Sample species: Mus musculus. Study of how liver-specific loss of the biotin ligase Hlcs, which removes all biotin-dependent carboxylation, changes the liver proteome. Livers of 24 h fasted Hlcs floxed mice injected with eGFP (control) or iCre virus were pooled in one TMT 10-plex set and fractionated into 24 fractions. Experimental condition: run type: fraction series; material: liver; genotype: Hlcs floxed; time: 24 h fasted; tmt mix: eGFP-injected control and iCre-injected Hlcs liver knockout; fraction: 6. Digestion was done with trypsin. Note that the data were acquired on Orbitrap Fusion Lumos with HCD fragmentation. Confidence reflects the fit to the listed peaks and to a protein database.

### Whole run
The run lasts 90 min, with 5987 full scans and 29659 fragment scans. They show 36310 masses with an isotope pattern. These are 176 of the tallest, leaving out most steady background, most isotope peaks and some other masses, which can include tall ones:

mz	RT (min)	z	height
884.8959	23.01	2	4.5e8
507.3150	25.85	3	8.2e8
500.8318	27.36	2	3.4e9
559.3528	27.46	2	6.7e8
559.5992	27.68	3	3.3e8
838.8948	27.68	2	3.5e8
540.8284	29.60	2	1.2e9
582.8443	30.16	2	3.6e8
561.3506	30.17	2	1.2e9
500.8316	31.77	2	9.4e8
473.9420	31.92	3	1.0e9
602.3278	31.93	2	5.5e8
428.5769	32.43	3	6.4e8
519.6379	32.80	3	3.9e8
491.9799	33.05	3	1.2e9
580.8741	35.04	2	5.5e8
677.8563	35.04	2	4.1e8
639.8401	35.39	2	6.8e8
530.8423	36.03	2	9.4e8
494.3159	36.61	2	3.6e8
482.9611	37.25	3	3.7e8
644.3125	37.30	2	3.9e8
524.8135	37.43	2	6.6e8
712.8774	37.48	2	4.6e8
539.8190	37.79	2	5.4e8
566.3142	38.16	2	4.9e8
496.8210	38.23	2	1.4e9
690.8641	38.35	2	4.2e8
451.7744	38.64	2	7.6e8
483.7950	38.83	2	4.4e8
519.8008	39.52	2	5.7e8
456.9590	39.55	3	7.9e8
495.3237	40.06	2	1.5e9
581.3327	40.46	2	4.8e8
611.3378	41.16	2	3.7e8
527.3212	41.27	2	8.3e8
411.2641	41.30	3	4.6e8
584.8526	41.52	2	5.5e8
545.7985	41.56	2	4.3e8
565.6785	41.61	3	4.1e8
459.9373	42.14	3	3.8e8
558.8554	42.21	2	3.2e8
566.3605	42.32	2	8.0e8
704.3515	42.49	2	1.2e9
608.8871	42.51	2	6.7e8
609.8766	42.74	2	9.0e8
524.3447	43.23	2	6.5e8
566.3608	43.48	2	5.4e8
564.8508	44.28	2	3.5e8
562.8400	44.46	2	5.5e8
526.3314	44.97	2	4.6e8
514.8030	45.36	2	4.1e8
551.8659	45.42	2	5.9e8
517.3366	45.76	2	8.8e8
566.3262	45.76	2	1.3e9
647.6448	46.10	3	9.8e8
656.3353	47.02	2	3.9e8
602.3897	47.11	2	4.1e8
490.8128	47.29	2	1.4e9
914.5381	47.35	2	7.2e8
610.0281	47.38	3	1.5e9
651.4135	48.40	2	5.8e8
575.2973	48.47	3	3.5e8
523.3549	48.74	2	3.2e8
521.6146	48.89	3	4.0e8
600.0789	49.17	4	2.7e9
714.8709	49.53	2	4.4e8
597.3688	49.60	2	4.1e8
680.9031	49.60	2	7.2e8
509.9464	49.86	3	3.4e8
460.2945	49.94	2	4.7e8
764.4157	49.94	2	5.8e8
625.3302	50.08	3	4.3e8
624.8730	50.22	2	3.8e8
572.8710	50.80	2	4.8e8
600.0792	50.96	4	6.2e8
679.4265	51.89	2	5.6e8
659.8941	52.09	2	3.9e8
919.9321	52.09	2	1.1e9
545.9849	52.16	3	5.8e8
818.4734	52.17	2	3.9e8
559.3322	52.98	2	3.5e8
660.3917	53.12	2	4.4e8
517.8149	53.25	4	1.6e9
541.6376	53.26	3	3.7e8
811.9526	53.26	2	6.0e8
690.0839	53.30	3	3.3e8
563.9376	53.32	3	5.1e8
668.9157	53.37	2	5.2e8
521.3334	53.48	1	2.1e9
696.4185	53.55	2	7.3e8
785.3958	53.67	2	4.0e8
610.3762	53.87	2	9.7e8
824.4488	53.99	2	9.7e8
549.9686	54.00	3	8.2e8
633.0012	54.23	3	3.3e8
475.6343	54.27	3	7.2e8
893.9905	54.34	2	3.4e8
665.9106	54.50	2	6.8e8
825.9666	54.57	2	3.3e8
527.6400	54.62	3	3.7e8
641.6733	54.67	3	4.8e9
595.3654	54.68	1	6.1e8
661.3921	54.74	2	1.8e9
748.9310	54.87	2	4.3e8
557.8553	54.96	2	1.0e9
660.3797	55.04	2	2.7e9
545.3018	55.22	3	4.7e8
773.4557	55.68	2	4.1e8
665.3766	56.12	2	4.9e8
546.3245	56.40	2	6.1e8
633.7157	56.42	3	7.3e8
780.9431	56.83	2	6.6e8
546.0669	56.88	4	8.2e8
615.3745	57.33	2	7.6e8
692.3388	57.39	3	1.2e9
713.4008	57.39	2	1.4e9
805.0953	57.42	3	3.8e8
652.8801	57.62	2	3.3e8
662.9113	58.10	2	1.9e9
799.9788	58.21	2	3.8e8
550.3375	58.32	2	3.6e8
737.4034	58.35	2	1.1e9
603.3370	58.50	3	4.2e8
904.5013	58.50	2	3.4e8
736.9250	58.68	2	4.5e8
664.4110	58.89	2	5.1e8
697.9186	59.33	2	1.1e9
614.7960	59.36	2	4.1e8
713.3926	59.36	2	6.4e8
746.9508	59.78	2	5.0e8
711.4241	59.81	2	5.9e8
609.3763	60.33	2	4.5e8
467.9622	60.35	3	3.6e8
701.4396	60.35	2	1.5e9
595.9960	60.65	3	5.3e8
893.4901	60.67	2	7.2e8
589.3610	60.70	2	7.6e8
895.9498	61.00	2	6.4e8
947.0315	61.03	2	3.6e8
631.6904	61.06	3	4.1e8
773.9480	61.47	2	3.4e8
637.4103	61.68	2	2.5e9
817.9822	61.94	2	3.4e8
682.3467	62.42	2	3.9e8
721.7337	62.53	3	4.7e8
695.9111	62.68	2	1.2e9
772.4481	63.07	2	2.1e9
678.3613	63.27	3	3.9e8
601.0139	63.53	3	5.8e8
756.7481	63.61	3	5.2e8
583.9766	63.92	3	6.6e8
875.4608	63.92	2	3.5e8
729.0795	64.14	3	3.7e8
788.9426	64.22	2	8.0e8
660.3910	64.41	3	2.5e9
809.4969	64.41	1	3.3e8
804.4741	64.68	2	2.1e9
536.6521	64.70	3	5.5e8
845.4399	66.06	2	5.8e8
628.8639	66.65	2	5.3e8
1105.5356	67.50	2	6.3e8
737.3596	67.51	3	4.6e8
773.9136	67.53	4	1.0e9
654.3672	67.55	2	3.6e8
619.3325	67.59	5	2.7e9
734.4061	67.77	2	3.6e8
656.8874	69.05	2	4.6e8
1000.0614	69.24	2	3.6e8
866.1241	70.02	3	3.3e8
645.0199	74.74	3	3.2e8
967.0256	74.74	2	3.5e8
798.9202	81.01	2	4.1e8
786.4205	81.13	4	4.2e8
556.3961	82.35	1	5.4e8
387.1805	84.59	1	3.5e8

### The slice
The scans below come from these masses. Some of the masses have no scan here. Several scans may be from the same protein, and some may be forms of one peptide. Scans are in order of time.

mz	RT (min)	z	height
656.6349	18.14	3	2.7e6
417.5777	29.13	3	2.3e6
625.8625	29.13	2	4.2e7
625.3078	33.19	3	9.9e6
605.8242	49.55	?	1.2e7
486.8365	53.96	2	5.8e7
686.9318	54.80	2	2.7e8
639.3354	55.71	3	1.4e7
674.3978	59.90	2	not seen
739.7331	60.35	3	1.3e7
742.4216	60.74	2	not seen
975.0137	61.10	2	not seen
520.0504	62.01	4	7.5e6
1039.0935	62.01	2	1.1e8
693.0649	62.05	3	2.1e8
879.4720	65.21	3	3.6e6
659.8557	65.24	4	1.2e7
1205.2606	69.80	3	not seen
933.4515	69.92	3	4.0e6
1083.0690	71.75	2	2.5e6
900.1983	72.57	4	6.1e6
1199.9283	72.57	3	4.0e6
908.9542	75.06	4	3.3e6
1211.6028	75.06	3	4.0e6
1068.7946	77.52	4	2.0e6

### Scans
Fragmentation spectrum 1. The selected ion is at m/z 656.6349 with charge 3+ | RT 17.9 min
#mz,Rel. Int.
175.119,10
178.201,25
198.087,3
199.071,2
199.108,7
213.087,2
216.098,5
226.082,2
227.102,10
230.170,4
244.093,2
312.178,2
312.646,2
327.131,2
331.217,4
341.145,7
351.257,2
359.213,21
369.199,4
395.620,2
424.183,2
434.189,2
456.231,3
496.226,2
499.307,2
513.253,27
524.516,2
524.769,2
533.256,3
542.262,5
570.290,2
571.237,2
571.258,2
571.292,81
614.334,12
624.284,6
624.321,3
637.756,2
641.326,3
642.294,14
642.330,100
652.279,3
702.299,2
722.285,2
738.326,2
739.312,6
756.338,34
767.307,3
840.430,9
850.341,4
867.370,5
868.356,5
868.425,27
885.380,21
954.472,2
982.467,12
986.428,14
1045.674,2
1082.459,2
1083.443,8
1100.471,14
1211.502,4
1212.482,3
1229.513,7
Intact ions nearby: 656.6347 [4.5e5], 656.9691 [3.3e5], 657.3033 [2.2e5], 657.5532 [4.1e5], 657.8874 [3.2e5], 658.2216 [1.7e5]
Putative peptide: [TMT6plex]-EPDAPENTENEGSGHR
Reliability: 99%
From: Uncharacterized protein C9orf85 homolog (Q9CQ90)
Annotation:
y1: 175.119
y2: 312.178
y3: 369.199
y4: 456.231
y5: 513.253
y6: 642.294
y7: 756.338
y8: 885.380
y9: 986.428
y10: 1100.471
y11: 1229.513
b1: 359.213
b3: 571.292
b4: 642.330
b6: 868.425
b7: 982.467
y5-NH3: 496.226
y6-H2O: 624.284
y6-H2O²⁺: 312.646
y7-H2O: 738.326
y7-NH3: 739.312
y8-H2O: 867.370
y8-NH3: 868.356
y8-H2O²⁺: 434.189
y10-H2O: 1082.459
y10-NH3: 1083.443
y11-H2O: 1211.502
y11-NH3: 1212.482
b4-H2O: 624.321
a1: 331.217
a4: 614.334
a6: 840.430
a7: 954.472
internal NT-H2O: 198.087
internal PE-CO: 199.108
internal PD: 213.087
internal NT: 216.098
internal EN-H2O: 226.082
internal PE: 227.102
internal EN: 244.093
internal PEN: 341.145
internal PENTE: 571.237
intact tag: 230.170

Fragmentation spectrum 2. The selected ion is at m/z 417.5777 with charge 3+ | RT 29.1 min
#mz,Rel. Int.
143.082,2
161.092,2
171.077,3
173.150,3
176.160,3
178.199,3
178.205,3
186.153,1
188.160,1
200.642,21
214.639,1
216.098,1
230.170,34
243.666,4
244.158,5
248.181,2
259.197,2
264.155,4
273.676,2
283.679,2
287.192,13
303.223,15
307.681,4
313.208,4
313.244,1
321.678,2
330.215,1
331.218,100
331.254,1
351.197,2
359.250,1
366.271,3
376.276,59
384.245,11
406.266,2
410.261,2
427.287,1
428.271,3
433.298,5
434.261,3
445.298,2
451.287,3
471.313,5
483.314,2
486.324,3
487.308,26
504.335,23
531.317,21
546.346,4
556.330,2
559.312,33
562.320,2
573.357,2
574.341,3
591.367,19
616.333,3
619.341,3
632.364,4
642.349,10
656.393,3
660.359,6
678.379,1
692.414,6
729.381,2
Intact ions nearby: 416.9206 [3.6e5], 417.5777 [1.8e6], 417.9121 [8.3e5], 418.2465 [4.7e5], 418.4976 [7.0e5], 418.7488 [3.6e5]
Putative peptide: [TMT6plex]-TPMTSQK[TMT6plex]
Reliability: 99%
From: Hydroxyacyl-coenzyme A dehydrogenase, mitochondrial (Hadh, Q61425)
Annotation:
y1: 376.276
y2: 504.335
y3: 591.367
y4: 692.414
b1: 331.218
b2: 428.271
b3: 559.312
b4: 660.359
y1-NH3: 359.250
y2-H2O: 486.324
y2-NH3: 487.308
y2-NH3²⁺: 244.158
y3-H2O: 573.357
y3-NH3: 574.341
b2-H2O: 410.261
b4-H2O: 642.349
b5-H2O: 729.381
a1: 303.223
a3: 531.317
a4: 632.364
internal SQ: 216.098
intact tag: 230.170

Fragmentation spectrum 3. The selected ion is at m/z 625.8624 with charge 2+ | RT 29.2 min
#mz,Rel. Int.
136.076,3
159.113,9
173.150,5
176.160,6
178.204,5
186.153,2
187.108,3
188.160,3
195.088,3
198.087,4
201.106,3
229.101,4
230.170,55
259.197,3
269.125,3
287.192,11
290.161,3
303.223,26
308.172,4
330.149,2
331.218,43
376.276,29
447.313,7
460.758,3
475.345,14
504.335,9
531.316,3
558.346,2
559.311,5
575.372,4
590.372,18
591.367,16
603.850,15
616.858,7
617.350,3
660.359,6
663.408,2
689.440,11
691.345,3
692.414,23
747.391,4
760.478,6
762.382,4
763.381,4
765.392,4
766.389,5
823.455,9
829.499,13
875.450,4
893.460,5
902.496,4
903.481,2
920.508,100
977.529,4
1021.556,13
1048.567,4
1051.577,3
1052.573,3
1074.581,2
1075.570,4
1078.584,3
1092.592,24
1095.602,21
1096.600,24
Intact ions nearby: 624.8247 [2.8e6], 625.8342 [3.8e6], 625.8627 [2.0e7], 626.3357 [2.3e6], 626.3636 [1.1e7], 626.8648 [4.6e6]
Same neutral mass as scan 2, in a different charge state and at about the same time. Recurring here: scan 2's b1, b3, b4, y1, y2, y3 and y4.
Putative peptide: [TMT6plex]-TPMTSQK[TMT6plex]
Reliability: 99%
From: Hydroxyacyl-coenzyme A dehydrogenase, mitochondrial (Hadh, Q61425)
Annotation:
y1: 376.276
y2: 504.335
y3: 591.367
y4: 692.414
y5: 823.455
y6: 920.508
y6²⁺: 460.758
b1: 331.218
b3: 559.311
b4: 660.359
b5: 747.391
b6: 875.450
y6-H2O: 902.496
y6-NH3: 903.481
a1: 303.223
a3: 531.316
precursor-H2O²⁺: 616.858
precursor-NH3²⁺: 617.350
internal PM-CO: 201.106
internal PM: 229.101
internal PMT: 330.149
intact tag: 230.170

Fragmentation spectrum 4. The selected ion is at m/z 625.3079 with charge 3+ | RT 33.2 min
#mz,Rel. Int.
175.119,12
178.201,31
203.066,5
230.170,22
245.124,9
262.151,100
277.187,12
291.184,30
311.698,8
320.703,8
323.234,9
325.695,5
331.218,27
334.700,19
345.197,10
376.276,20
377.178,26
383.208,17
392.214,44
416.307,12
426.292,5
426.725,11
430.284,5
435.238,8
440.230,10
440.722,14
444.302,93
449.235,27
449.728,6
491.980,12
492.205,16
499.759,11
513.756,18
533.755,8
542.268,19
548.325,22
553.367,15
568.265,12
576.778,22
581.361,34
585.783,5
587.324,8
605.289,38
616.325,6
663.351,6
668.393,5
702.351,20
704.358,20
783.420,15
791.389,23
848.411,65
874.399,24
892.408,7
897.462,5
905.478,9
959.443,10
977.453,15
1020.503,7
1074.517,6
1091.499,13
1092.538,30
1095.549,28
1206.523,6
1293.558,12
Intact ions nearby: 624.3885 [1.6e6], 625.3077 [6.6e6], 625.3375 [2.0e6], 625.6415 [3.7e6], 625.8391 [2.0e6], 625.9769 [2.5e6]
Putative peptide: [TMT6plex]-TLHSDNEGSVIDDSR
Reliability: 99%
From: AH receptor-interacting protein (Aip, O08915)
Annotation:
y1: 175.119
y2: 262.151
y3: 377.178
y4: 492.205
y5: 605.289
y6: 704.358
y7: 791.389
y8: 848.411
y9: 977.453
y10: 1091.499
y11: 1206.523
y12: 1293.558
b1: 331.218
b2: 444.302
b3: 581.361
b3²⁺: 291.184
b4: 668.393
b4²⁺: 334.700
b5: 783.420
b5²⁺: 392.214
b6: 897.462
b6²⁺: 449.235
b7²⁺: 513.756
b8²⁺: 542.268
b9²⁺: 585.783
y2-NH3: 245.124
y9-H2O: 959.443
b2-H2O: 426.292
b4-H2O²⁺: 325.695
b5-H2O²⁺: 383.208
b6-H2O²⁺: 440.230
b6-NH3²⁺: 440.722
b8-NH3²⁺: 533.755
b9-H2O²⁺: 576.778
a2: 416.307
a3: 553.367
internal SD: 203.066
intact tag: 230.170

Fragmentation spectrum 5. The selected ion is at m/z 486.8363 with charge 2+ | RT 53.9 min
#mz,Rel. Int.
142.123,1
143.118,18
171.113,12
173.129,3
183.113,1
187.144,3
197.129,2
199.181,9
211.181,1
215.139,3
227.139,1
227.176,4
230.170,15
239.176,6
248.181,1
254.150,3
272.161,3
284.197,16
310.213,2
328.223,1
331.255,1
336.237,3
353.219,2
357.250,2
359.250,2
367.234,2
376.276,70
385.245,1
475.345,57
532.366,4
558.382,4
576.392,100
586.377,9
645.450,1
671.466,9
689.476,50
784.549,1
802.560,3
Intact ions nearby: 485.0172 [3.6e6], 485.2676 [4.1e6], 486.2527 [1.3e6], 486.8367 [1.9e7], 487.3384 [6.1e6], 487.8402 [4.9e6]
Putative peptide: GLILTVK[TMT6plex]
Reliability: 99%
From: Phenazine biosynthesis-like domain-containing protein 2 (Pbld2, Q9CXN7) (or a close relative)
Annotation:
y1: 376.276
y2: 475.345
y3: 576.392
y4: 689.476
y5: 802.560
b2: 171.113
b3: 284.197
y1-NH3: 359.250
y3-H2O: 558.382
y4-H2O: 671.466
y4-H2O²⁺: 336.237
y5-H2O: 784.549
a2: 143.118
internal LT-CO: 187.144
internal LT-H2O: 197.129
internal LI-CO: 199.181
internal LT: 215.139
internal LI: 227.176
internal ILT-H2O: 310.213
internal ILT: 328.223
intact tag: 230.170

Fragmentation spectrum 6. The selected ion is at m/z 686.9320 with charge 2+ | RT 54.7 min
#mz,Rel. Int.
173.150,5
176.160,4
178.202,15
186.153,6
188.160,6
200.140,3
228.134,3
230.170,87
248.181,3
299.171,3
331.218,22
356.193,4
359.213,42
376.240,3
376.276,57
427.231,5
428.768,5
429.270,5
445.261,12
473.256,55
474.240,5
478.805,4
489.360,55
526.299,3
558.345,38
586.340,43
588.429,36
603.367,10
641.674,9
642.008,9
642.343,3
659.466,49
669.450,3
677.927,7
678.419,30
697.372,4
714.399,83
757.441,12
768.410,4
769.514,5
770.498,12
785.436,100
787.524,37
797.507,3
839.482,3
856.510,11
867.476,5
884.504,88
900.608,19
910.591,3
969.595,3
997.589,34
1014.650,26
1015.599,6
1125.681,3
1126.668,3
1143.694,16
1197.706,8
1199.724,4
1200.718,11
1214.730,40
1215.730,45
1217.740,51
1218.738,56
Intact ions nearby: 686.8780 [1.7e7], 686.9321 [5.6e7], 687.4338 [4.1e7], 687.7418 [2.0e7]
Putative peptide: [TMT6plex]-ENLQAVLK[TMT6plex]
Reliability: 99%
From: Acylcarnitine hydrolase (Ces2c, Q91WG0)
Annotation:
y1: 376.276
y2: 489.360
y3: 588.429
y4: 659.466
y5: 787.524
y6: 900.608
y7: 1014.650
b1: 359.213
b2: 473.256
b3: 586.340
b4: 714.399
b5: 785.436
b6: 884.504
b7: 997.589
y5-NH3: 770.498
b4-NH3: 697.372
b5-NH3: 768.410
b6-NH3: 867.476
a1: 331.218
a2: 445.261
a3: 558.345
a5: 757.441
a6: 856.510
a7: 969.595
precursor-H2O²⁺: 677.927
precursor-NH3²⁺: 678.419
internal NL-CO: 200.140
internal NL: 228.134
internal QAV: 299.171
internal NLQ: 356.193
internal NLQA: 427.231
intact tag: 230.170

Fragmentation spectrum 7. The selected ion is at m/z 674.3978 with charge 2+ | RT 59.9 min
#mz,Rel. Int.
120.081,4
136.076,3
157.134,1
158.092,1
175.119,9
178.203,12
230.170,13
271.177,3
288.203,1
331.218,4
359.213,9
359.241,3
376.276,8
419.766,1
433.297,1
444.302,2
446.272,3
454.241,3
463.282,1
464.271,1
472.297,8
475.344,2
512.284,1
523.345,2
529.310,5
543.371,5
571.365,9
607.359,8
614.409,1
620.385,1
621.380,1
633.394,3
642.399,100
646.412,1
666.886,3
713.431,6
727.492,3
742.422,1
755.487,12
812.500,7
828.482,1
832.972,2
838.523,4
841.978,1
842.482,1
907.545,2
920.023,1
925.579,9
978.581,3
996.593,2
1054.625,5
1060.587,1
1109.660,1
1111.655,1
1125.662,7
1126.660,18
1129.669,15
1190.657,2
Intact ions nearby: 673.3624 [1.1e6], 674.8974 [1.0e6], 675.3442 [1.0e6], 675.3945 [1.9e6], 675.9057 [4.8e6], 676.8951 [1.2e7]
Putative peptide: [TMT6plex]-ELVALM[Oxidation]SAIR
Reliability: 99%
From: Leukotriene A-4 hydrolase (Lta4h, P24527)
Annotation:
y1: 175.119
y2: 288.203
y3: 359.241
y4: 446.272
b1: 359.213
b2: 472.297
b3: 571.365
b4: 642.399
b5: 755.487
b8: 1060.587
y1-NH3: 158.092
y2-NH3: 271.177
y5-CH4SO: 529.310
y7-CH4SO: 713.431
y8-CH4SO: 812.500
y9-CH4SO: 925.579
b6-CH4SO: 838.523
b8-CH4SO: 996.593
a1: 331.218
a2: 444.302
a3: 543.371
a4: 614.409
a5: 727.492
intact tag: 230.170

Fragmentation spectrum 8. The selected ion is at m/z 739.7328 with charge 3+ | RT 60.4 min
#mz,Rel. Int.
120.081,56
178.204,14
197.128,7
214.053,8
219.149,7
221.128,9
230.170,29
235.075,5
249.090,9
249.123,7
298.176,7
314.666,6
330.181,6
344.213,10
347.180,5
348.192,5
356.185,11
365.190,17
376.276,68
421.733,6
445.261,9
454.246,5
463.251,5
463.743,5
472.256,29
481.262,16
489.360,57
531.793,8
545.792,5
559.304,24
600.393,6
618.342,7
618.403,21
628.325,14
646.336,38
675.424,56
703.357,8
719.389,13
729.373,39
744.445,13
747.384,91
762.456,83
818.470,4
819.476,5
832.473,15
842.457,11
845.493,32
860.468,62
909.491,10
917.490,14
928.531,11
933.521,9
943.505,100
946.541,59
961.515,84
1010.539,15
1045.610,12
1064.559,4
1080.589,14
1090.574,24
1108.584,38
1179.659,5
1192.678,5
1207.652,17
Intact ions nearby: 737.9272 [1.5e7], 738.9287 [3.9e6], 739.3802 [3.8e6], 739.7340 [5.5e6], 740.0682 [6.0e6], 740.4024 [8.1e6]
Putative peptide: [TMT6plex]-NTNSTLTFVTM[Oxidation]SGELK[TMT6plex]
Reliability: 99%
From: Phenazine biosynthesis-like domain-containing protein 2 (Pbld2, Q9CXN7)
Annotation:
y1: 376.276
y2: 489.360
y3: 618.403
y4: 675.424
y5: 762.456
y6: 909.491
y7: 1010.539
b1: 344.213
b2: 445.261
b3: 559.304
b4: 646.336
b5: 747.384
b6: 860.468
b7: 961.515
b8: 1108.584
b9: 1207.652
y3-H2O: 600.393
y5-H2O: 744.445
y6-CH4SO: 845.493
y7-CH4SO: 946.541
y8-CH4SO: 1045.610
y9-CH4SO: 1192.678
b4-H2O: 628.325
b5-H2O: 729.373
b6-H2O: 842.457
b7-H2O: 943.505
b8-H2O: 1090.574
a4: 618.342
a5: 719.389
a6: 832.473
a7: 933.521
a8: 1080.589
a9: 1179.659
internal TF-CO: 221.128
internal M[Oxidation]S: 235.075
internal TM[Oxidation]: 249.090
internal TF: 249.123
internal TFV-H2O: 330.181
internal TFV: 348.192
imm. F: 120.081
intact tag: 230.170

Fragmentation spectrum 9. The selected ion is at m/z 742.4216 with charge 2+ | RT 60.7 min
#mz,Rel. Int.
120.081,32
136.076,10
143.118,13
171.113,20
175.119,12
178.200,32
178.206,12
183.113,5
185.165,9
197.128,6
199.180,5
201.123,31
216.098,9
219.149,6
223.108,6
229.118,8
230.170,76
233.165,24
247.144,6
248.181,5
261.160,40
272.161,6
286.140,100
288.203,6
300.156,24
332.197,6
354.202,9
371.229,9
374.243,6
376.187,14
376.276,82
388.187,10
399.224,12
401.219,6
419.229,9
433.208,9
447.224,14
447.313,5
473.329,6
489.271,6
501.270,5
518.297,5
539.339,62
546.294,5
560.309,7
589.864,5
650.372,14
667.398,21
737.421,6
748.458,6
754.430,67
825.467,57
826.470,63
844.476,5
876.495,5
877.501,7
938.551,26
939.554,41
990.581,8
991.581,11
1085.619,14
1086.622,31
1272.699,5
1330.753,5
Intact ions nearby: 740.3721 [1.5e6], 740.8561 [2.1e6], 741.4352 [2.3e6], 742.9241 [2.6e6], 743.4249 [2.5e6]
Putative peptide: VADIFLASQYK[TMT6plex]
Reliability: 99%
From: Phospholipase B-like 1 (Plbd1, Q8VCI0)
Annotation:
y1: 376.276
y2: 539.339
y3: 667.398
y4: 754.430
y5: 825.467
y6: 938.551
y7: 1085.619
b2: 171.113
b3: 286.140
b4: 399.224
b5: 546.294
y3-NH3: 650.372
a2: 143.118
a4: 371.229
a5: 518.297
internal DI-CO: 201.123
internal SQ: 216.098
internal DI: 229.118
internal IF-CO: 233.165
internal IF: 261.160
internal LAS: 272.161
internal ADI: 300.156
internal FLA: 332.197
internal IFL: 374.243
internal DIF: 376.187
internal FLAS: 419.229
internal ADIF: 447.224
internal DIFL: 489.271
imm. F: 120.081
imm. Y: 136.076
intact tag: 230.170

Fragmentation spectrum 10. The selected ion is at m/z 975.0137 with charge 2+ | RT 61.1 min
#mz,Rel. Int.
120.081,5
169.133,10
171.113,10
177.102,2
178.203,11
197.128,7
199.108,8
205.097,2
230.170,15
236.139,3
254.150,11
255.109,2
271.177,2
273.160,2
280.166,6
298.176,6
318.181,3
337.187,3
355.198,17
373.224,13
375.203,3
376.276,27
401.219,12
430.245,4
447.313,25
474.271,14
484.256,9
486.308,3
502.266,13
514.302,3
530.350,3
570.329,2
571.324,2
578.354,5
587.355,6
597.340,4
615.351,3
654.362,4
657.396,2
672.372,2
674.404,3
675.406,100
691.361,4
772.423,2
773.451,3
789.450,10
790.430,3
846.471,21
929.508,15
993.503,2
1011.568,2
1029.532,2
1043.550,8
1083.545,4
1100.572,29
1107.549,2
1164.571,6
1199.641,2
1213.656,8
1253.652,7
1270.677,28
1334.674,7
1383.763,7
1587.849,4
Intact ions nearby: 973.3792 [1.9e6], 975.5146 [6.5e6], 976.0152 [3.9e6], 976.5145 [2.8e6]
Putative peptide: TPVGFIGLGNM[Oxidation]GNPMAK[TMT6plex]
Reliability: 99%
From: 3-hydroxyisobutyrate dehydrogenase, mitochondrial (Hibadh, Q99L13)
Annotation:
y1: 376.276
y2: 447.313
y3: 578.354
y4: 675.406
y5: 789.450
y6: 846.471
y7: 993.503
y8: 1107.549
y9: 1164.571
y11: 1334.674
b2: 199.108
b3: 298.176
b4: 355.198
b5: 502.266
b6: 615.351
b7: 672.372
y4-H2O: 657.396
y5-NH3: 772.423
y7-CH4SO: 929.508
y8-CH4SO: 1043.550
y9-CH4SO: 1100.572
y10-CH4SO: 1213.656
y11-CH4SO: 1270.677
y12-CH4SO: 1383.763
y14-CH4SO: 1587.849
b3-H2O: 280.166
b4-H2O: 337.187
b5-H2O: 484.256
b6-H2O: 597.340
b7-H2O: 654.362
a2: 171.113
a5: 474.271
a6: 587.355
internal PV-CO: 169.133
internal GF-CO: 177.102
internal PV: 197.128
internal GF: 205.097
internal PVG: 254.150
internal GFI: 318.181
internal GFIG: 375.203
internal PVGF: 401.219
internal PVGFI: 514.302
internal PVGFIG: 571.324
imm. F: 120.081
intact tag: 230.170

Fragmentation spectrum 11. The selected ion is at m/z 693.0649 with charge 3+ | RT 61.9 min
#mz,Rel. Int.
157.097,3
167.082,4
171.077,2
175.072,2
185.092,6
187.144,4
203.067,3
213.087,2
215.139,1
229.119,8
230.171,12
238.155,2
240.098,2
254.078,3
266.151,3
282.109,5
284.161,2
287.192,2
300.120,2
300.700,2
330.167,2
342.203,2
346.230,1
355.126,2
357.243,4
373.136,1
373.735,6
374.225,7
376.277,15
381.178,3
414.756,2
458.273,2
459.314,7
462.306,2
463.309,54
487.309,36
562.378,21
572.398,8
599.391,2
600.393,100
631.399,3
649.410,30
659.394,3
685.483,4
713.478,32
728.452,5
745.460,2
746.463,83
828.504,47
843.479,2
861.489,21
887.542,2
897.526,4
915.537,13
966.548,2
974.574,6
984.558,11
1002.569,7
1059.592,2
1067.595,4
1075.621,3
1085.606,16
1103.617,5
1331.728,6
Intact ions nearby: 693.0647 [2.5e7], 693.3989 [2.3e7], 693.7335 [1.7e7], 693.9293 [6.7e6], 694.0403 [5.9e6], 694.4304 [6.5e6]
Putative peptide: [TMT6plex]-GSLLIDSSTIDPSVSK[TMT6plex]
Reliability: 99%
From: 3-hydroxyisobutyrate dehydrogenase, mitochondrial (Hibadh, Q99L13)
Annotation:
y1: 376.277
y2: 463.309
y3: 562.378
y4: 649.410
y5: 746.463
y5²⁺: 373.735
y6: 861.489
y7: 974.574
y8: 1075.621
b1: 287.192
b2: 374.225
b3: 487.309
b4: 600.393
b5: 713.478
b6: 828.504
b7: 915.537
b8: 1002.569
b9: 1103.617
b11: 1331.728
y4-H2O: 631.399
y5-H2O: 728.452
y6-H2O: 843.479
b7-H2O: 897.526
b8-H2O: 984.558
b9-H2O: 1085.606
a2: 346.230
a3: 459.314
a4: 572.398
a5: 685.483
a7: 887.542
internal PS-CO: 157.097
internal PS-H2O: 167.082
internal SS: 175.072
internal PS: 185.092
internal TI-CO: 187.144
internal DS: 203.067
internal DP: 213.087
internal TI: 215.139
internal ID: 229.119
internal PSV-H2O: 266.151
internal DPS-H2O: 282.109
internal PSV: 284.161
internal DPS: 300.120
internal TID: 330.167
internal LID: 342.203
intact tag: 230.171

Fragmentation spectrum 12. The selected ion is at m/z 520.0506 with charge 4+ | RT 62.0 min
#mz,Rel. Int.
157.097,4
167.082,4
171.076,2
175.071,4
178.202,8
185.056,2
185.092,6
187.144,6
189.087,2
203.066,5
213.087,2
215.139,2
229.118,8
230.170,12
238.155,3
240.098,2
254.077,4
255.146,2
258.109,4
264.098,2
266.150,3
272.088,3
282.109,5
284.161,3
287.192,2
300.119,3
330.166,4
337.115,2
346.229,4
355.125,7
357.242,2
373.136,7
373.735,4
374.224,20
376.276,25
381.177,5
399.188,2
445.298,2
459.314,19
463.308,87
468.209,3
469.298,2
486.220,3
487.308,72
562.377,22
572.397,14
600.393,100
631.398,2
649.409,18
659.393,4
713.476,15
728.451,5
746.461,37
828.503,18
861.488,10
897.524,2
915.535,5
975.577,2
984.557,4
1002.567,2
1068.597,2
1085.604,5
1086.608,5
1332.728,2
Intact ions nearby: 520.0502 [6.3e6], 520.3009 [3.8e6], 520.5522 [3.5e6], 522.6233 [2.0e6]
Same neutral mass as scan 11, at another charge and at about the same time. Shared peaks include that scan's b8, y1, y2, y3, y4, y5, y5²⁺ and y6.
Putative peptide: [TMT6plex]-GSLLIDSSTIDPSVSK[TMT6plex]
Reliability: 99%
From: 3-hydroxyisobutyrate dehydrogenase, mitochondrial (Hibadh, Q99L13)
Annotation:
y1: 376.276
y2: 463.308
y3: 562.377
y4: 649.409
y5: 746.461
y5²⁺: 373.735
y6: 861.488
b1: 287.192
b2: 374.224
b3: 487.308
b4: 600.393
b5: 713.476
b6: 828.503
b7: 915.535
b8: 1002.567
y2-H2O: 445.298
y4-H2O: 631.398
y5-H2O: 728.451
b3-H2O: 469.298
b7-H2O: 897.524
b8-H2O: 984.557
b9-H2O: 1085.604
a2: 346.229
a3: 459.314
a4: 572.397
internal PS-CO: 157.097
internal PS-H2O: 167.082
internal ST-H2O: 171.076
internal SS: 175.071
internal DS-H2O: 185.056
internal PS: 185.092
internal TI-CO: 187.144
internal ST: 189.087
internal DS: 203.066
internal DP: 213.087
internal TI: 215.139
internal ID: 229.118
internal PSV-H2O: 266.150
internal DPS-H2O: 282.109
internal PSV: 284.161
internal DPS: 300.119
internal TID: 330.166
internal DPSV: 399.188
intact tag: 230.170
b9-H2O isotope: 1086.608

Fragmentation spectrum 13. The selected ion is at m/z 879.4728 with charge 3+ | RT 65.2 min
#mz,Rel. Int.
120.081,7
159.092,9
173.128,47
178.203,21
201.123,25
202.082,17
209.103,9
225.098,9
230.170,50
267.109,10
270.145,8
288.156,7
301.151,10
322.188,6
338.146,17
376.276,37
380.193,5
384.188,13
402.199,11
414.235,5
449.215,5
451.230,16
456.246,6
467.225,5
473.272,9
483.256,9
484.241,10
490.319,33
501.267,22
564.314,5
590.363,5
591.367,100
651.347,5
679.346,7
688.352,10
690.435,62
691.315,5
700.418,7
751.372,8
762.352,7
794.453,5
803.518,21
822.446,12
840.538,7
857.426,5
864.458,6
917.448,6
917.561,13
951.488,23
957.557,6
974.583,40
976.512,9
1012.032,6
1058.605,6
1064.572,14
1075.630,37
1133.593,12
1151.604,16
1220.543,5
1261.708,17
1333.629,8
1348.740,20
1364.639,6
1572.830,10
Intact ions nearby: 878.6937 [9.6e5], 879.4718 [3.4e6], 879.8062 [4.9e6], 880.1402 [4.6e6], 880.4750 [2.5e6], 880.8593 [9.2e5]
Putative peptide: SLSNVIAHEISHSWTGNLVTNK[TMT6plex]
Reliability: 99%
From: Leukotriene A-4 hydrolase (Lta4h, P24527)
Annotation:
y1: 376.276
y2: 490.319
y3: 591.367
y4: 690.435
y5: 803.518
y6: 917.561
y7: 974.583
y8: 1075.630
y9: 1261.708
y10: 1348.740
y12: 1572.830
y15²⁺: 976.512
y16²⁺: 1012.032
b2: 201.123
b3: 288.156
b4: 402.199
b5: 501.267
b8: 822.446
b9: 951.488
b10: 1064.572
b11: 1151.604
b13²⁺: 688.352
b17²⁺: 917.448
y7-NH3: 957.557
y8-NH3: 1058.605
b3-H2O: 270.145
b4-H2O: 384.188
b5-H2O: 483.256
b5-NH3: 484.241
b11-H2O: 1133.593
b13-H2O²⁺: 679.346
a2: 173.128
a5: 473.272
a8: 794.453
internal SN: 202.082
internal AH: 209.103
internal SH: 225.098
internal HE: 267.109
internal SNV: 301.151
internal IAH: 322.188
internal AHE: 338.146
internal HEI: 380.193
internal LSNV: 414.235
internal IAHE: 451.230
internal HEIS: 467.225
imm. W: 159.092
intact tag: 230.170

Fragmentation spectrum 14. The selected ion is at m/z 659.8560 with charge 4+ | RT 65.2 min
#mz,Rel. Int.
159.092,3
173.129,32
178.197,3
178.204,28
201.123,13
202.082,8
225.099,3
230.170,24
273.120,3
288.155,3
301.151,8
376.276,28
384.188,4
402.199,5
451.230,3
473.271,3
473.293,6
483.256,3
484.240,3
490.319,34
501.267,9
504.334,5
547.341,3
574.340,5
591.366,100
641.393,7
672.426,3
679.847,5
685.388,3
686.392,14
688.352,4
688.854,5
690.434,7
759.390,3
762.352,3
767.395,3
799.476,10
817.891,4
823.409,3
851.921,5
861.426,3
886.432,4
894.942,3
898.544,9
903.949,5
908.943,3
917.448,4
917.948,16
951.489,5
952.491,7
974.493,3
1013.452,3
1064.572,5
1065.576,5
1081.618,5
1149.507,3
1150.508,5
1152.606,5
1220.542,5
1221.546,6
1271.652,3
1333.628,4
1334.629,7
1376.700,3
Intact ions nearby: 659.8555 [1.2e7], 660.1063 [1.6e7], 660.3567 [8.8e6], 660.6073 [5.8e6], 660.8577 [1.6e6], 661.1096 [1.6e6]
Same neutral mass as scan 13, in a different charge state and at about the same time. Recurring here: that scan's b9, b10, b13²⁺, b17²⁺, y1, y2, y3 and y4.
Putative peptide: SLSNVIAHEISHSWTGNLVTNK[TMT6plex]
Reliability: 99%
From: Leukotriene A-4 hydrolase (Lta4h, P24527)
Annotation:
y1: 376.276
y2: 490.319
y3: 591.366
y4: 690.434
b2: 201.123
b3: 288.155
b4: 402.199
b5: 501.267
b7: 685.388
b9: 951.489
b10: 1064.572
b13²⁺: 688.352
b17²⁺: 917.448
y2-NH3: 473.293
y3-NH3: 574.340
y4-H2O: 672.426
b4-H2O: 384.188
b5-H2O: 483.256
b5-NH3: 484.240
b15-NH3²⁺: 823.409
b16-NH3²⁺: 851.921
b17-NH3²⁺: 908.943
a2: 173.129
a5: 473.271
internal SN: 202.082
internal SH: 225.099
internal TGN: 273.120
internal SNV: 301.151
internal IAHE: 451.230
imm. W: 159.092
intact tag: 230.170
b13²⁺ isotope: 688.854
b10 isotope: 1065.576

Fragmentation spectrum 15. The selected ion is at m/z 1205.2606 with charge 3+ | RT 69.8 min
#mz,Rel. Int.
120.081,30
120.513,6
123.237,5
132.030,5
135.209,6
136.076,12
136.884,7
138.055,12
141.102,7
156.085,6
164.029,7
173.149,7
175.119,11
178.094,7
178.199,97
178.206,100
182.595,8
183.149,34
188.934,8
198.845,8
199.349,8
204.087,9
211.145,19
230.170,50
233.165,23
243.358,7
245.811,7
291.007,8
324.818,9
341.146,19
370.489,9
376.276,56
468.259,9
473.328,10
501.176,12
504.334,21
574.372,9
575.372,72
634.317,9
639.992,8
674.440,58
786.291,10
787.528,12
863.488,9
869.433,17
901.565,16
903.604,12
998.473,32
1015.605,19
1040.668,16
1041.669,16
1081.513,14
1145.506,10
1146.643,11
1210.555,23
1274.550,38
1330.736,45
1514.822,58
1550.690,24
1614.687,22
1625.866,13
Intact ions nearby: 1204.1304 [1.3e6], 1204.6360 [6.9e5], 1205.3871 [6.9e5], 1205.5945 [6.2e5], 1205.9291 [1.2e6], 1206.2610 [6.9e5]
Putative peptide: FILDGWHEM[Oxidation]EPENPLFQPSPSMNNLVAQK[TMT6plex]
Reliability: 99%
From: Hydroxyacyl-coenzyme A dehydrogenase, mitochondrial (Hadh, Q61425)
Annotation:
y1: 376.276
y2: 504.334
y3: 575.372
y4: 674.440
y5: 787.528
y6: 901.565
y7: 1015.605
y8: 1146.643
y10: 1330.736
y12: 1514.822
b7: 869.433
b8: 998.473
b9: 1145.506
b10: 1274.550
b13: 1614.687
y13-NH3: 1625.866
b9-CH4SO: 1081.513
b10-CH4SO: 1210.555
b13-CH4SO: 1550.690
a2: 233.165
internal PL-CO: 183.149
internal PL: 211.145
internal PEN: 341.146
imm. F: 120.081
intact tag: 230.170

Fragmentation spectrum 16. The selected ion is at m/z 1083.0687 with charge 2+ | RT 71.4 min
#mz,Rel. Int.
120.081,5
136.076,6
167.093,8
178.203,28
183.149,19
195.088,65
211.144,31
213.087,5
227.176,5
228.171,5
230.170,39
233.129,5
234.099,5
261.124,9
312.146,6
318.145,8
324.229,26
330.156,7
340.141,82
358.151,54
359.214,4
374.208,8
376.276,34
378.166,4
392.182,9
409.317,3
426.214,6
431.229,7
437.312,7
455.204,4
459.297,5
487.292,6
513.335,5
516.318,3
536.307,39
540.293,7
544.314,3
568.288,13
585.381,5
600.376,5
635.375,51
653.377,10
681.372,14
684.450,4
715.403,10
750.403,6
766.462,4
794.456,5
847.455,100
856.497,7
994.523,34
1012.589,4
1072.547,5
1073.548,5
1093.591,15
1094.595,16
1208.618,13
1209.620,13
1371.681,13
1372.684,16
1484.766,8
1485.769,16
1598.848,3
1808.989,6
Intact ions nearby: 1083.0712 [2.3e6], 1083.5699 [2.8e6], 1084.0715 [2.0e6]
Putative peptide: HGYPLILYDVFPDVC[Carbamidomethyl]K[TMT6plex]
Reliability: 99%
From: 3-hydroxyisobutyrate dehydrogenase, mitochondrial (Hibadh, Q99L13)
Annotation:
y1: 376.276
y2: 536.307
y3: 635.375
y4: 750.403
y5: 847.455
y6: 994.523
y7: 1093.591
y8: 1208.618
y9: 1371.681
y10: 1484.766
b2: 195.088
b3: 358.151
b4: 455.204
b5: 568.288
b6: 681.372
b7: 794.456
b9: 1072.547
b3-H2O: 340.141
a2: 167.093
a3: 330.156
a5: 540.293
a6: 653.377
a7: 766.462
internal PL-CO: 183.149
internal PL: 211.144
internal PD: 213.087
internal LI: 227.176
internal YP-CO: 233.129
internal YP: 261.124
internal GYP: 318.145
internal PLI: 324.229
internal YPL: 374.208
internal YDV: 378.166
internal LYD: 392.182
internal GYPL: 431.229
internal PLIL: 437.312
internal YPLI: 487.292
internal PLILY: 600.376
internal PLILYD: 715.403
imm. F: 120.081
imm. Y: 136.076
intact tag: 230.170
b9 isotope: 1073.548
y7 isotope: 1094.595
y8 isotope: 1209.620
y9 isotope: 1372.684

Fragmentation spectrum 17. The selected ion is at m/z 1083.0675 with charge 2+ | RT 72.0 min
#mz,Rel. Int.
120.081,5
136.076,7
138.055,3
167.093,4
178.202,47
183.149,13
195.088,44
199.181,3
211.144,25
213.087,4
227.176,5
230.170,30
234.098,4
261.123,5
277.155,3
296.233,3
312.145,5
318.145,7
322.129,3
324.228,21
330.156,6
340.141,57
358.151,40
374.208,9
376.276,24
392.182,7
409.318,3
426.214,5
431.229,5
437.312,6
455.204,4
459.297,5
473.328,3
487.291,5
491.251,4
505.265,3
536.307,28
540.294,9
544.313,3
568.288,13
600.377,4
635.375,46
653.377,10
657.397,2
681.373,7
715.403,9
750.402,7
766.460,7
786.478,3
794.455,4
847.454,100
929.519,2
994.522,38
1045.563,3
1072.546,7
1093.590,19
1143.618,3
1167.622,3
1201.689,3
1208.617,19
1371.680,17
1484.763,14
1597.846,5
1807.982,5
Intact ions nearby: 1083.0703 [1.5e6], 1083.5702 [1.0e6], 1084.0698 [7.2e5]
The same precursor as scan 16. Shared peaks include scan 16's y3, y4, y5, y6, y7, y8, y9 and y10.
Putative peptide: HGYPLILYDVFPDVC[Carbamidomethyl]K[TMT6plex]
Reliability: 99%
From: 3-hydroxyisobutyrate dehydrogenase, mitochondrial (Hibadh, Q99L13)
Annotation:
y1: 376.276
y2: 536.307
y3: 635.375
y4: 750.402
y5: 847.454
y6: 994.522
y7: 1093.590
y8: 1208.617
y9: 1371.680
y10: 1484.763
y11: 1597.846
y13: 1807.982
b2: 195.088
b3: 358.151
b4: 455.204
b5: 568.288
b6: 681.373
b7: 794.455
b9: 1072.546
b3-H2O: 340.141
a2: 167.093
a3: 330.156
a5: 540.294
a6: 653.377
a7: 766.460
internal PL-CO: 183.149
internal LI-CO: 199.181
internal PL: 211.144
internal PD: 213.087
internal LI: 227.176
internal YP: 261.123
internal LY: 277.155
internal GYP: 318.145
internal PLI: 324.228
internal YPL: 374.208
internal LYD: 392.182
internal GYPL: 431.229
internal PLIL: 437.312
internal YPLI: 487.291
internal LYDV: 491.251
internal ILYD: 505.265
internal PLILY: 600.377
internal PLILYD: 715.403
imm. F: 120.081
imm. Y: 136.076
intact tag: 230.170

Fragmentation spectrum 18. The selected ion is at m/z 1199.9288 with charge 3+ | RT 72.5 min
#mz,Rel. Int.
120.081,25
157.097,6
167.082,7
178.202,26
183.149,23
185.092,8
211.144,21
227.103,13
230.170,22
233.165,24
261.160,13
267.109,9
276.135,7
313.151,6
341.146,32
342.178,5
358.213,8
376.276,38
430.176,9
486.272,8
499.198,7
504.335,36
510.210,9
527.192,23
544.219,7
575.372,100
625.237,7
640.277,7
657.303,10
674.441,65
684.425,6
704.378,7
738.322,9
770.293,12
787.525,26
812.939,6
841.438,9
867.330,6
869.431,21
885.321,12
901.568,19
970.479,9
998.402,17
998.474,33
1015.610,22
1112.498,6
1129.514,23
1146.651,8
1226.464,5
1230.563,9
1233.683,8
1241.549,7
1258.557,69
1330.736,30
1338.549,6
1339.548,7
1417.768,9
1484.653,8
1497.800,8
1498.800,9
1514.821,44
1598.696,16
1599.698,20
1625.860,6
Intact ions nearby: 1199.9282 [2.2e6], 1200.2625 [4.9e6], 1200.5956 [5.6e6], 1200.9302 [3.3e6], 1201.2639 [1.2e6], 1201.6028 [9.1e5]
Against scan 15, the neutral mass is about 16.00 Da lighter. Recurring here: scan 15's y3, y4, y5, y6, y7, y8, y10 and y12. Moved by the same mass: scan 15's b9 to 1129.514, b10 to 1258.557, b13 to 1598.696.
Putative peptide: FILDGWHEMEPENPLFQPSPSMNNLVAQK[TMT6plex]
Reliability: 99%
From: Hydroxyacyl-coenzyme A dehydrogenase, mitochondrial (Hadh, Q61425)
Annotation:
y1: 376.276
y2: 504.335
y3: 575.372
y4: 674.441
y5: 787.525
y6: 901.568
y7: 1015.610
y8: 1146.651
y9: 1233.683
y10: 1330.736
y11: 1417.768
y12: 1514.821
b2: 261.160
b7: 869.431
b8: 998.474
b9: 1129.514
b10: 1258.557
b12: 1484.653
b13: 1598.696
y12-NH3: 1497.800
y13-NH3: 1625.860
y13-H2O²⁺: 812.939
a2: 233.165
a7: 841.438
a8: 970.479
a10: 1230.563
internal PS-CO: 157.097
internal PS-H2O: 167.082
internal PL-CO: 183.149
internal PS: 185.092
internal PL: 211.144
internal EP: 227.103
internal HE: 267.109
internal FQ: 276.135
internal QPS: 313.151
internal PEN: 341.146
internal NNL: 342.178
internal PLF: 358.213
internal PSMN: 430.176
internal PLFQ: 486.272
internal GWHE: 510.210
internal HEME: 527.192
internal PSMNN: 544.219
internal PSMNNL: 657.303
imm. F: 120.081
intact tag: 230.170
y12-NH3 isotope: 1498.800
b13 isotope: 1599.698

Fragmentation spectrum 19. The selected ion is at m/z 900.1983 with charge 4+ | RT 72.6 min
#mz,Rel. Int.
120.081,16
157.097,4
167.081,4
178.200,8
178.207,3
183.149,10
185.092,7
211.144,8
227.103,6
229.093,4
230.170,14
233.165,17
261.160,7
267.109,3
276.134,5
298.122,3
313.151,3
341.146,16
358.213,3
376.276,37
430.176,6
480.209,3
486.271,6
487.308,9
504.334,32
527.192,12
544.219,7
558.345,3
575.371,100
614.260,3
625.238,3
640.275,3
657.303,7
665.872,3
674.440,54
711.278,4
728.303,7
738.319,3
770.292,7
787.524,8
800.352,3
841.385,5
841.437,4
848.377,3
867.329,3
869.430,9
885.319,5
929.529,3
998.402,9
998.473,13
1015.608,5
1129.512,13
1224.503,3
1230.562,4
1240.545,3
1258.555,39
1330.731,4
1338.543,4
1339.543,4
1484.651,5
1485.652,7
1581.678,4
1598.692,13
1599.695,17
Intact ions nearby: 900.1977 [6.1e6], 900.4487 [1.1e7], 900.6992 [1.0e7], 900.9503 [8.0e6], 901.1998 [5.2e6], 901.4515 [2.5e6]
Same neutral mass as scan 18, at another charge and at about the same time. Shared peaks include that scan's b13, y1, y2, y3, y4, y5, y7 and y10.
Putative peptide: FILDGWHEMEPENPLFQPSPSMNNLVAQK[TMT6plex]
Reliability: 99%
From: Hydroxyacyl-coenzyme A dehydrogenase, mitochondrial (Hadh, Q61425)
Annotation:
y1: 376.276
y2: 504.334
y3: 575.371
y4: 674.440
y5: 787.524
y7: 1015.608
y10: 1330.731
y10²⁺: 665.872
b2: 261.160
b7: 869.430
b8: 998.473
b9: 1129.512
b10: 1258.555
b12: 1484.651
b13: 1598.692
b14²⁺: 848.377
y2-NH3: 487.308
y3-NH3: 558.345
b10-H2O: 1240.545
b13-NH3: 1581.678
a2: 233.165
a7: 841.437
a10: 1230.562
internal PS-CO: 157.097
internal PS-H2O: 167.081
internal PL-CO: 183.149
internal PS: 185.092
internal PL: 211.144
internal EP: 227.103
internal NN: 229.093
internal HE: 267.109
internal FQ: 276.134
internal QPS: 313.151
internal PEN: 341.146
internal PLF: 358.213
internal PSMN: 430.176
internal PLFQ: 486.271
internal HEME: 527.192
internal PSMNN: 544.219
internal PSPSMN: 614.260
internal PSMNNL: 657.303
imm. F: 120.081
intact tag: 230.170
b12 isotope: 1485.652
b13 isotope: 1599.695

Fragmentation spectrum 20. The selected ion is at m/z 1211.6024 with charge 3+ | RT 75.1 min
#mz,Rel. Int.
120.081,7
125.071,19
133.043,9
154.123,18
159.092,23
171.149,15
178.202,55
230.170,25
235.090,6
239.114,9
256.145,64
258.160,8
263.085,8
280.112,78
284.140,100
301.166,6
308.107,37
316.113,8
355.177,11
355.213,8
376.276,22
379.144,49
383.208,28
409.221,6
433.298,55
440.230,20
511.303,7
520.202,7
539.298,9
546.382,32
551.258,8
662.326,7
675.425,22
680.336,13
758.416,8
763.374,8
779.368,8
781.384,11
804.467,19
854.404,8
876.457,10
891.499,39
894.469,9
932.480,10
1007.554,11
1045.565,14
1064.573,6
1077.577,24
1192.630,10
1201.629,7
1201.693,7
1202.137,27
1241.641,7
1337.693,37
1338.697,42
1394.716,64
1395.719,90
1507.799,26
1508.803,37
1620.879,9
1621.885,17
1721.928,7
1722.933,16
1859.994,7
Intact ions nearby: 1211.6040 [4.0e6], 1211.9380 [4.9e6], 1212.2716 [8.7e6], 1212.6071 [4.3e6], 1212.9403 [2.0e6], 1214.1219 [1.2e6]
Putative peptide: C[Carbamidomethyl]FAPWVGVAEDPVTGSTHTLLGPYWSEELGK[TMT6plex]
Reliability: 90%
From: Phenazine biosynthesis-like domain-containing protein 2 (Pbld2, Q9CXN7)
Annotation:
y1: 376.276
y2: 433.298
y3: 546.382
y4: 675.425
y5: 804.467
y6: 891.499
y7: 1077.577
y7²⁺: 539.298
y9: 1337.693
y10: 1394.716
y11: 1507.799
y12: 1620.879
y13: 1721.928
b2: 308.107
b3: 379.144
y20-NH3²⁺: 1192.630
a1: 133.043
a2: 280.112
internal TH: 239.114
internal PW-CO: 256.145
internal PW: 284.140
internal AED: 316.113
internal APW: 355.177
internal PWV: 383.208
internal PWVG: 440.230
imm. F: 120.081
imm. W: 159.092
intact tag: 230.170
y9 isotope: 1338.697
y10 isotope: 1395.719
y11 isotope: 1508.803

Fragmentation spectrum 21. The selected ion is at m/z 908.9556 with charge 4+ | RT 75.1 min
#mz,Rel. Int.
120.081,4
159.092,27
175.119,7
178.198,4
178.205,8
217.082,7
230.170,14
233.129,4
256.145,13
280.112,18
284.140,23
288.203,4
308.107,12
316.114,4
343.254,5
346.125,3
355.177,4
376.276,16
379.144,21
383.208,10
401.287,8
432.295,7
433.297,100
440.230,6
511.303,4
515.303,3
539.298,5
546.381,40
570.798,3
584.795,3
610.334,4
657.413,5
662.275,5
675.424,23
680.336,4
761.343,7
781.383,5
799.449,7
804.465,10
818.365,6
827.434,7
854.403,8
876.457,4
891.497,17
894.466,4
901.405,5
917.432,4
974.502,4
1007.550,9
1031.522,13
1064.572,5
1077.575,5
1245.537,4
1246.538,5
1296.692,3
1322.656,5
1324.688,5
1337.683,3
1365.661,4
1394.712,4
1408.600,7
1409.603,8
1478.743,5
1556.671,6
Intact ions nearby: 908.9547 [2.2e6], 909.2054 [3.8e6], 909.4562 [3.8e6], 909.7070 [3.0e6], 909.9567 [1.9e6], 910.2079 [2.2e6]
The same neutral mass as scan 20, in a different charge state and at about the same time. The peaks in common include that scan's y3, y4, y5, y6, y7, y7²⁺, y9 and y10.
Putative peptide: C[Carbamidomethyl]FAPWVGVAEDPVTGSTHTLLGPYWSEELGK[TMT6plex]
Reliability: 99%
From: Phenazine biosynthesis-like domain-containing protein 2 (Pbld2, Q9CXN7)
Annotation:
y1: 376.276
y2: 433.297
y3: 546.381
y4: 675.424
y5: 804.465
y6: 891.497
y7: 1077.575
y7²⁺: 539.298
y9: 1337.683
y10: 1394.712
b2: 308.107
b3: 379.144
b5: 662.275
b6: 761.343
b7: 818.365
b8: 917.432
y4-H2O: 657.413
a2: 280.112
internal SE: 217.082
internal PW-CO: 256.145
internal PW: 284.140
internal AED: 316.114
internal SEE: 346.125
internal APW: 355.177
internal PWV: 383.208
internal PWVG: 440.230
internal PWVGVA: 610.334
imm. F: 120.081
imm. W: 159.092
intact tag: 230.170

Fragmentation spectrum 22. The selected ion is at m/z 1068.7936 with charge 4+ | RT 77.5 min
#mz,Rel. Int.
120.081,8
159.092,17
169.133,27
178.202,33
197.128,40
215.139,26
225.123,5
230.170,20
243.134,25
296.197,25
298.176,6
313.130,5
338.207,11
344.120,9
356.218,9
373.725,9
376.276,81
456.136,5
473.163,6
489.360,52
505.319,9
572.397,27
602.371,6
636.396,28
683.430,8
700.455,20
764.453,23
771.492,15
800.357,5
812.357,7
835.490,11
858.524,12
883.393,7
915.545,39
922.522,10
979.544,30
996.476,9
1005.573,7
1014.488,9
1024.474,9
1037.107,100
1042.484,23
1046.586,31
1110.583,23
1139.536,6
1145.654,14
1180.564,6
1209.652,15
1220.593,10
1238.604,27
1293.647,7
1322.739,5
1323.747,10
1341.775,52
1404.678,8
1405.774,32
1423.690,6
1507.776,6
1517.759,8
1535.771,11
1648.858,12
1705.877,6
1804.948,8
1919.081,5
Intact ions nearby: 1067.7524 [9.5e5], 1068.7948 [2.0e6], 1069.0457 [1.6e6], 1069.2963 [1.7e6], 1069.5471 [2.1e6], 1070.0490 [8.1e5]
Putative peptide: ELLASEDFHPVPSIIGVNNDEFGWSIPVVMGSAQM[Oxidation]IK[TMT6plex]
Reliability: 99%
From: Acylcarnitine hydrolase (Ces2c, Q91WG0)
Annotation:
y1: 376.276
y2: 489.360
y3: 636.396
y4: 764.453
y5: 835.490
y6: 922.522
y7: 979.544
y8: 1110.583
y9: 1209.652
y11: 1405.774
b2: 243.134
b3: 356.218
b9: 1042.484
b10: 1139.536
b11: 1238.604
b14: 1535.771
b15: 1648.858
b16: 1705.877
b17: 1804.948
y3-CH4SO: 572.397
y4-CH4SO: 700.455
y5-CH4SO: 771.492
y6-CH4SO: 858.524
y7-CH4SO: 915.545
y8-CH4SO: 1046.586
y9-CH4SO: 1145.654
y11-CH4SO: 1341.775
b2-H2O: 225.123
b3-H2O: 338.207
b9-H2O: 1024.474
b11-H2O: 1220.593
b13-H2O: 1404.678
a2: 215.139
a9: 1014.488
a14: 1507.776
internal PV-CO: 169.133
internal PV: 197.128
internal PVV: 296.197
internal PSI: 298.176
internal NND: 344.120
internal NNDE: 473.163
imm. F: 120.081
imm. W: 159.092
intact tag: 230.170

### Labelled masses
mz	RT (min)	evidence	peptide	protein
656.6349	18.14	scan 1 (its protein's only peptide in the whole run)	[TMT6plex]-EPDAPENTENEGSGHR	Uncharacterized protein C9orf85 homolog (Q9CQ90) (rests on one peptide)
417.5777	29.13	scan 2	[TMT6plex]-TPMTSQK[TMT6plex]	Hadh
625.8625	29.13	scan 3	[TMT6plex]-TPMTSQK[TMT6plex]	Hadh
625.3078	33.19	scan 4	[TMT6plex]-TLHSDNEGSVIDDSR	Aip
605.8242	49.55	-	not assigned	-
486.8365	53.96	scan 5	GLILTVK[TMT6plex]	Pbld2 (or a close relative)
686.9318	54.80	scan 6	[TMT6plex]-ENLQAVLK[TMT6plex]	Ces2c
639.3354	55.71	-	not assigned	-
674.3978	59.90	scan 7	[TMT6plex]-ELVALM[Oxidation]SAIR	Lta4h
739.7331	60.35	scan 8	[TMT6plex]-NTNSTLTFVTM[Oxidation]SGELK[TMT6plex]	Pbld2
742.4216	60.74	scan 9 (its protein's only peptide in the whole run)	VADIFLASQYK[TMT6plex]	Plbd1 (rests on one peptide)
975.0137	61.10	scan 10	TPVGFIGLGNM[Oxidation]GNPMAK[TMT6plex]	Hibadh
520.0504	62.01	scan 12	[TMT6plex]-GSLLIDSSTIDPSVSK[TMT6plex]	Hibadh
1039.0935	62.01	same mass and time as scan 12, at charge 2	[TMT6plex]-GSLLIDSSTIDPSVSK[TMT6plex]	Hibadh
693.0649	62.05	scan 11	[TMT6plex]-GSLLIDSSTIDPSVSK[TMT6plex]	Hibadh
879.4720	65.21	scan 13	SLSNVIAHEISHSWTGNLVTNK[TMT6plex]	Lta4h
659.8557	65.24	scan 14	SLSNVIAHEISHSWTGNLVTNK[TMT6plex]	Lta4h
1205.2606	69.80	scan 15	FILDGWHEM[Oxidation]EPENPLFQPSPSMNNLVAQK[TMT6plex]	Hadh
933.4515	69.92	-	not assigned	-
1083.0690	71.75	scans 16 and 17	HGYPLILYDVFPDVC[Carbamidomethyl]K[TMT6plex]	Hibadh
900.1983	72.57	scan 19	FILDGWHEMEPENPLFQPSPSMNNLVAQK[TMT6plex]	Hadh
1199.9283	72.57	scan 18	FILDGWHEMEPENPLFQPSPSMNNLVAQK[TMT6plex]	Hadh
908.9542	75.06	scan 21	C[Carbamidomethyl]FAPWVGVAEDPVTGSTHTLLGPYWSEELGK[TMT6plex]	Pbld2
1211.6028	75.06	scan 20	C[Carbamidomethyl]FAPWVGVAEDPVTGSTHTLLGPYWSEELGK[TMT6plex]	Pbld2
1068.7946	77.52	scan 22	ELLASEDFHPVPSIIGVNNDEFGWSIPVVMGSAQM[Oxidation]IK[TMT6plex]	Ces2c

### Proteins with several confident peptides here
- Scans 2, 3, 15, 18 and 19: 2 peptides of Hydroxyacyl-coenzyme A dehydrogenase, mitochondrial (Hadh, Q61425). These scans cover residues 186-192 and 272-300 of its 314 residues.
- Scans 5, 8, 20 and 21: 3 peptides of Phenazine biosynthesis-like domain-containing protein 2 (Pbld2, Q9CXN7). These scans cover residues 96-111, 195-201 and 217-247 of its 288 residues. 1 of the peptides could also come from a close relative.
- Scans 6 and 22: 2 peptides of Acylcarnitine hydrolase (Ces2c, Q91WG0). These scans cover residues 327-363 and 368-375 of its 561 residues.
- Scans 7, 13 and 14: 2 peptides of Leukotriene A-4 hydrolase (Lta4h, P24527). These scans cover residues 166-175 and 289-310 of its 611 residues.
- Scans 10, 11, 12, 16 and 17: 3 peptides of 3-hydroxyisobutyrate dehydrogenase, mitochondrial (Hibadh, Q99L13). These scans cover residues 39-55, 60-75 and 125-140 of its 335 residues.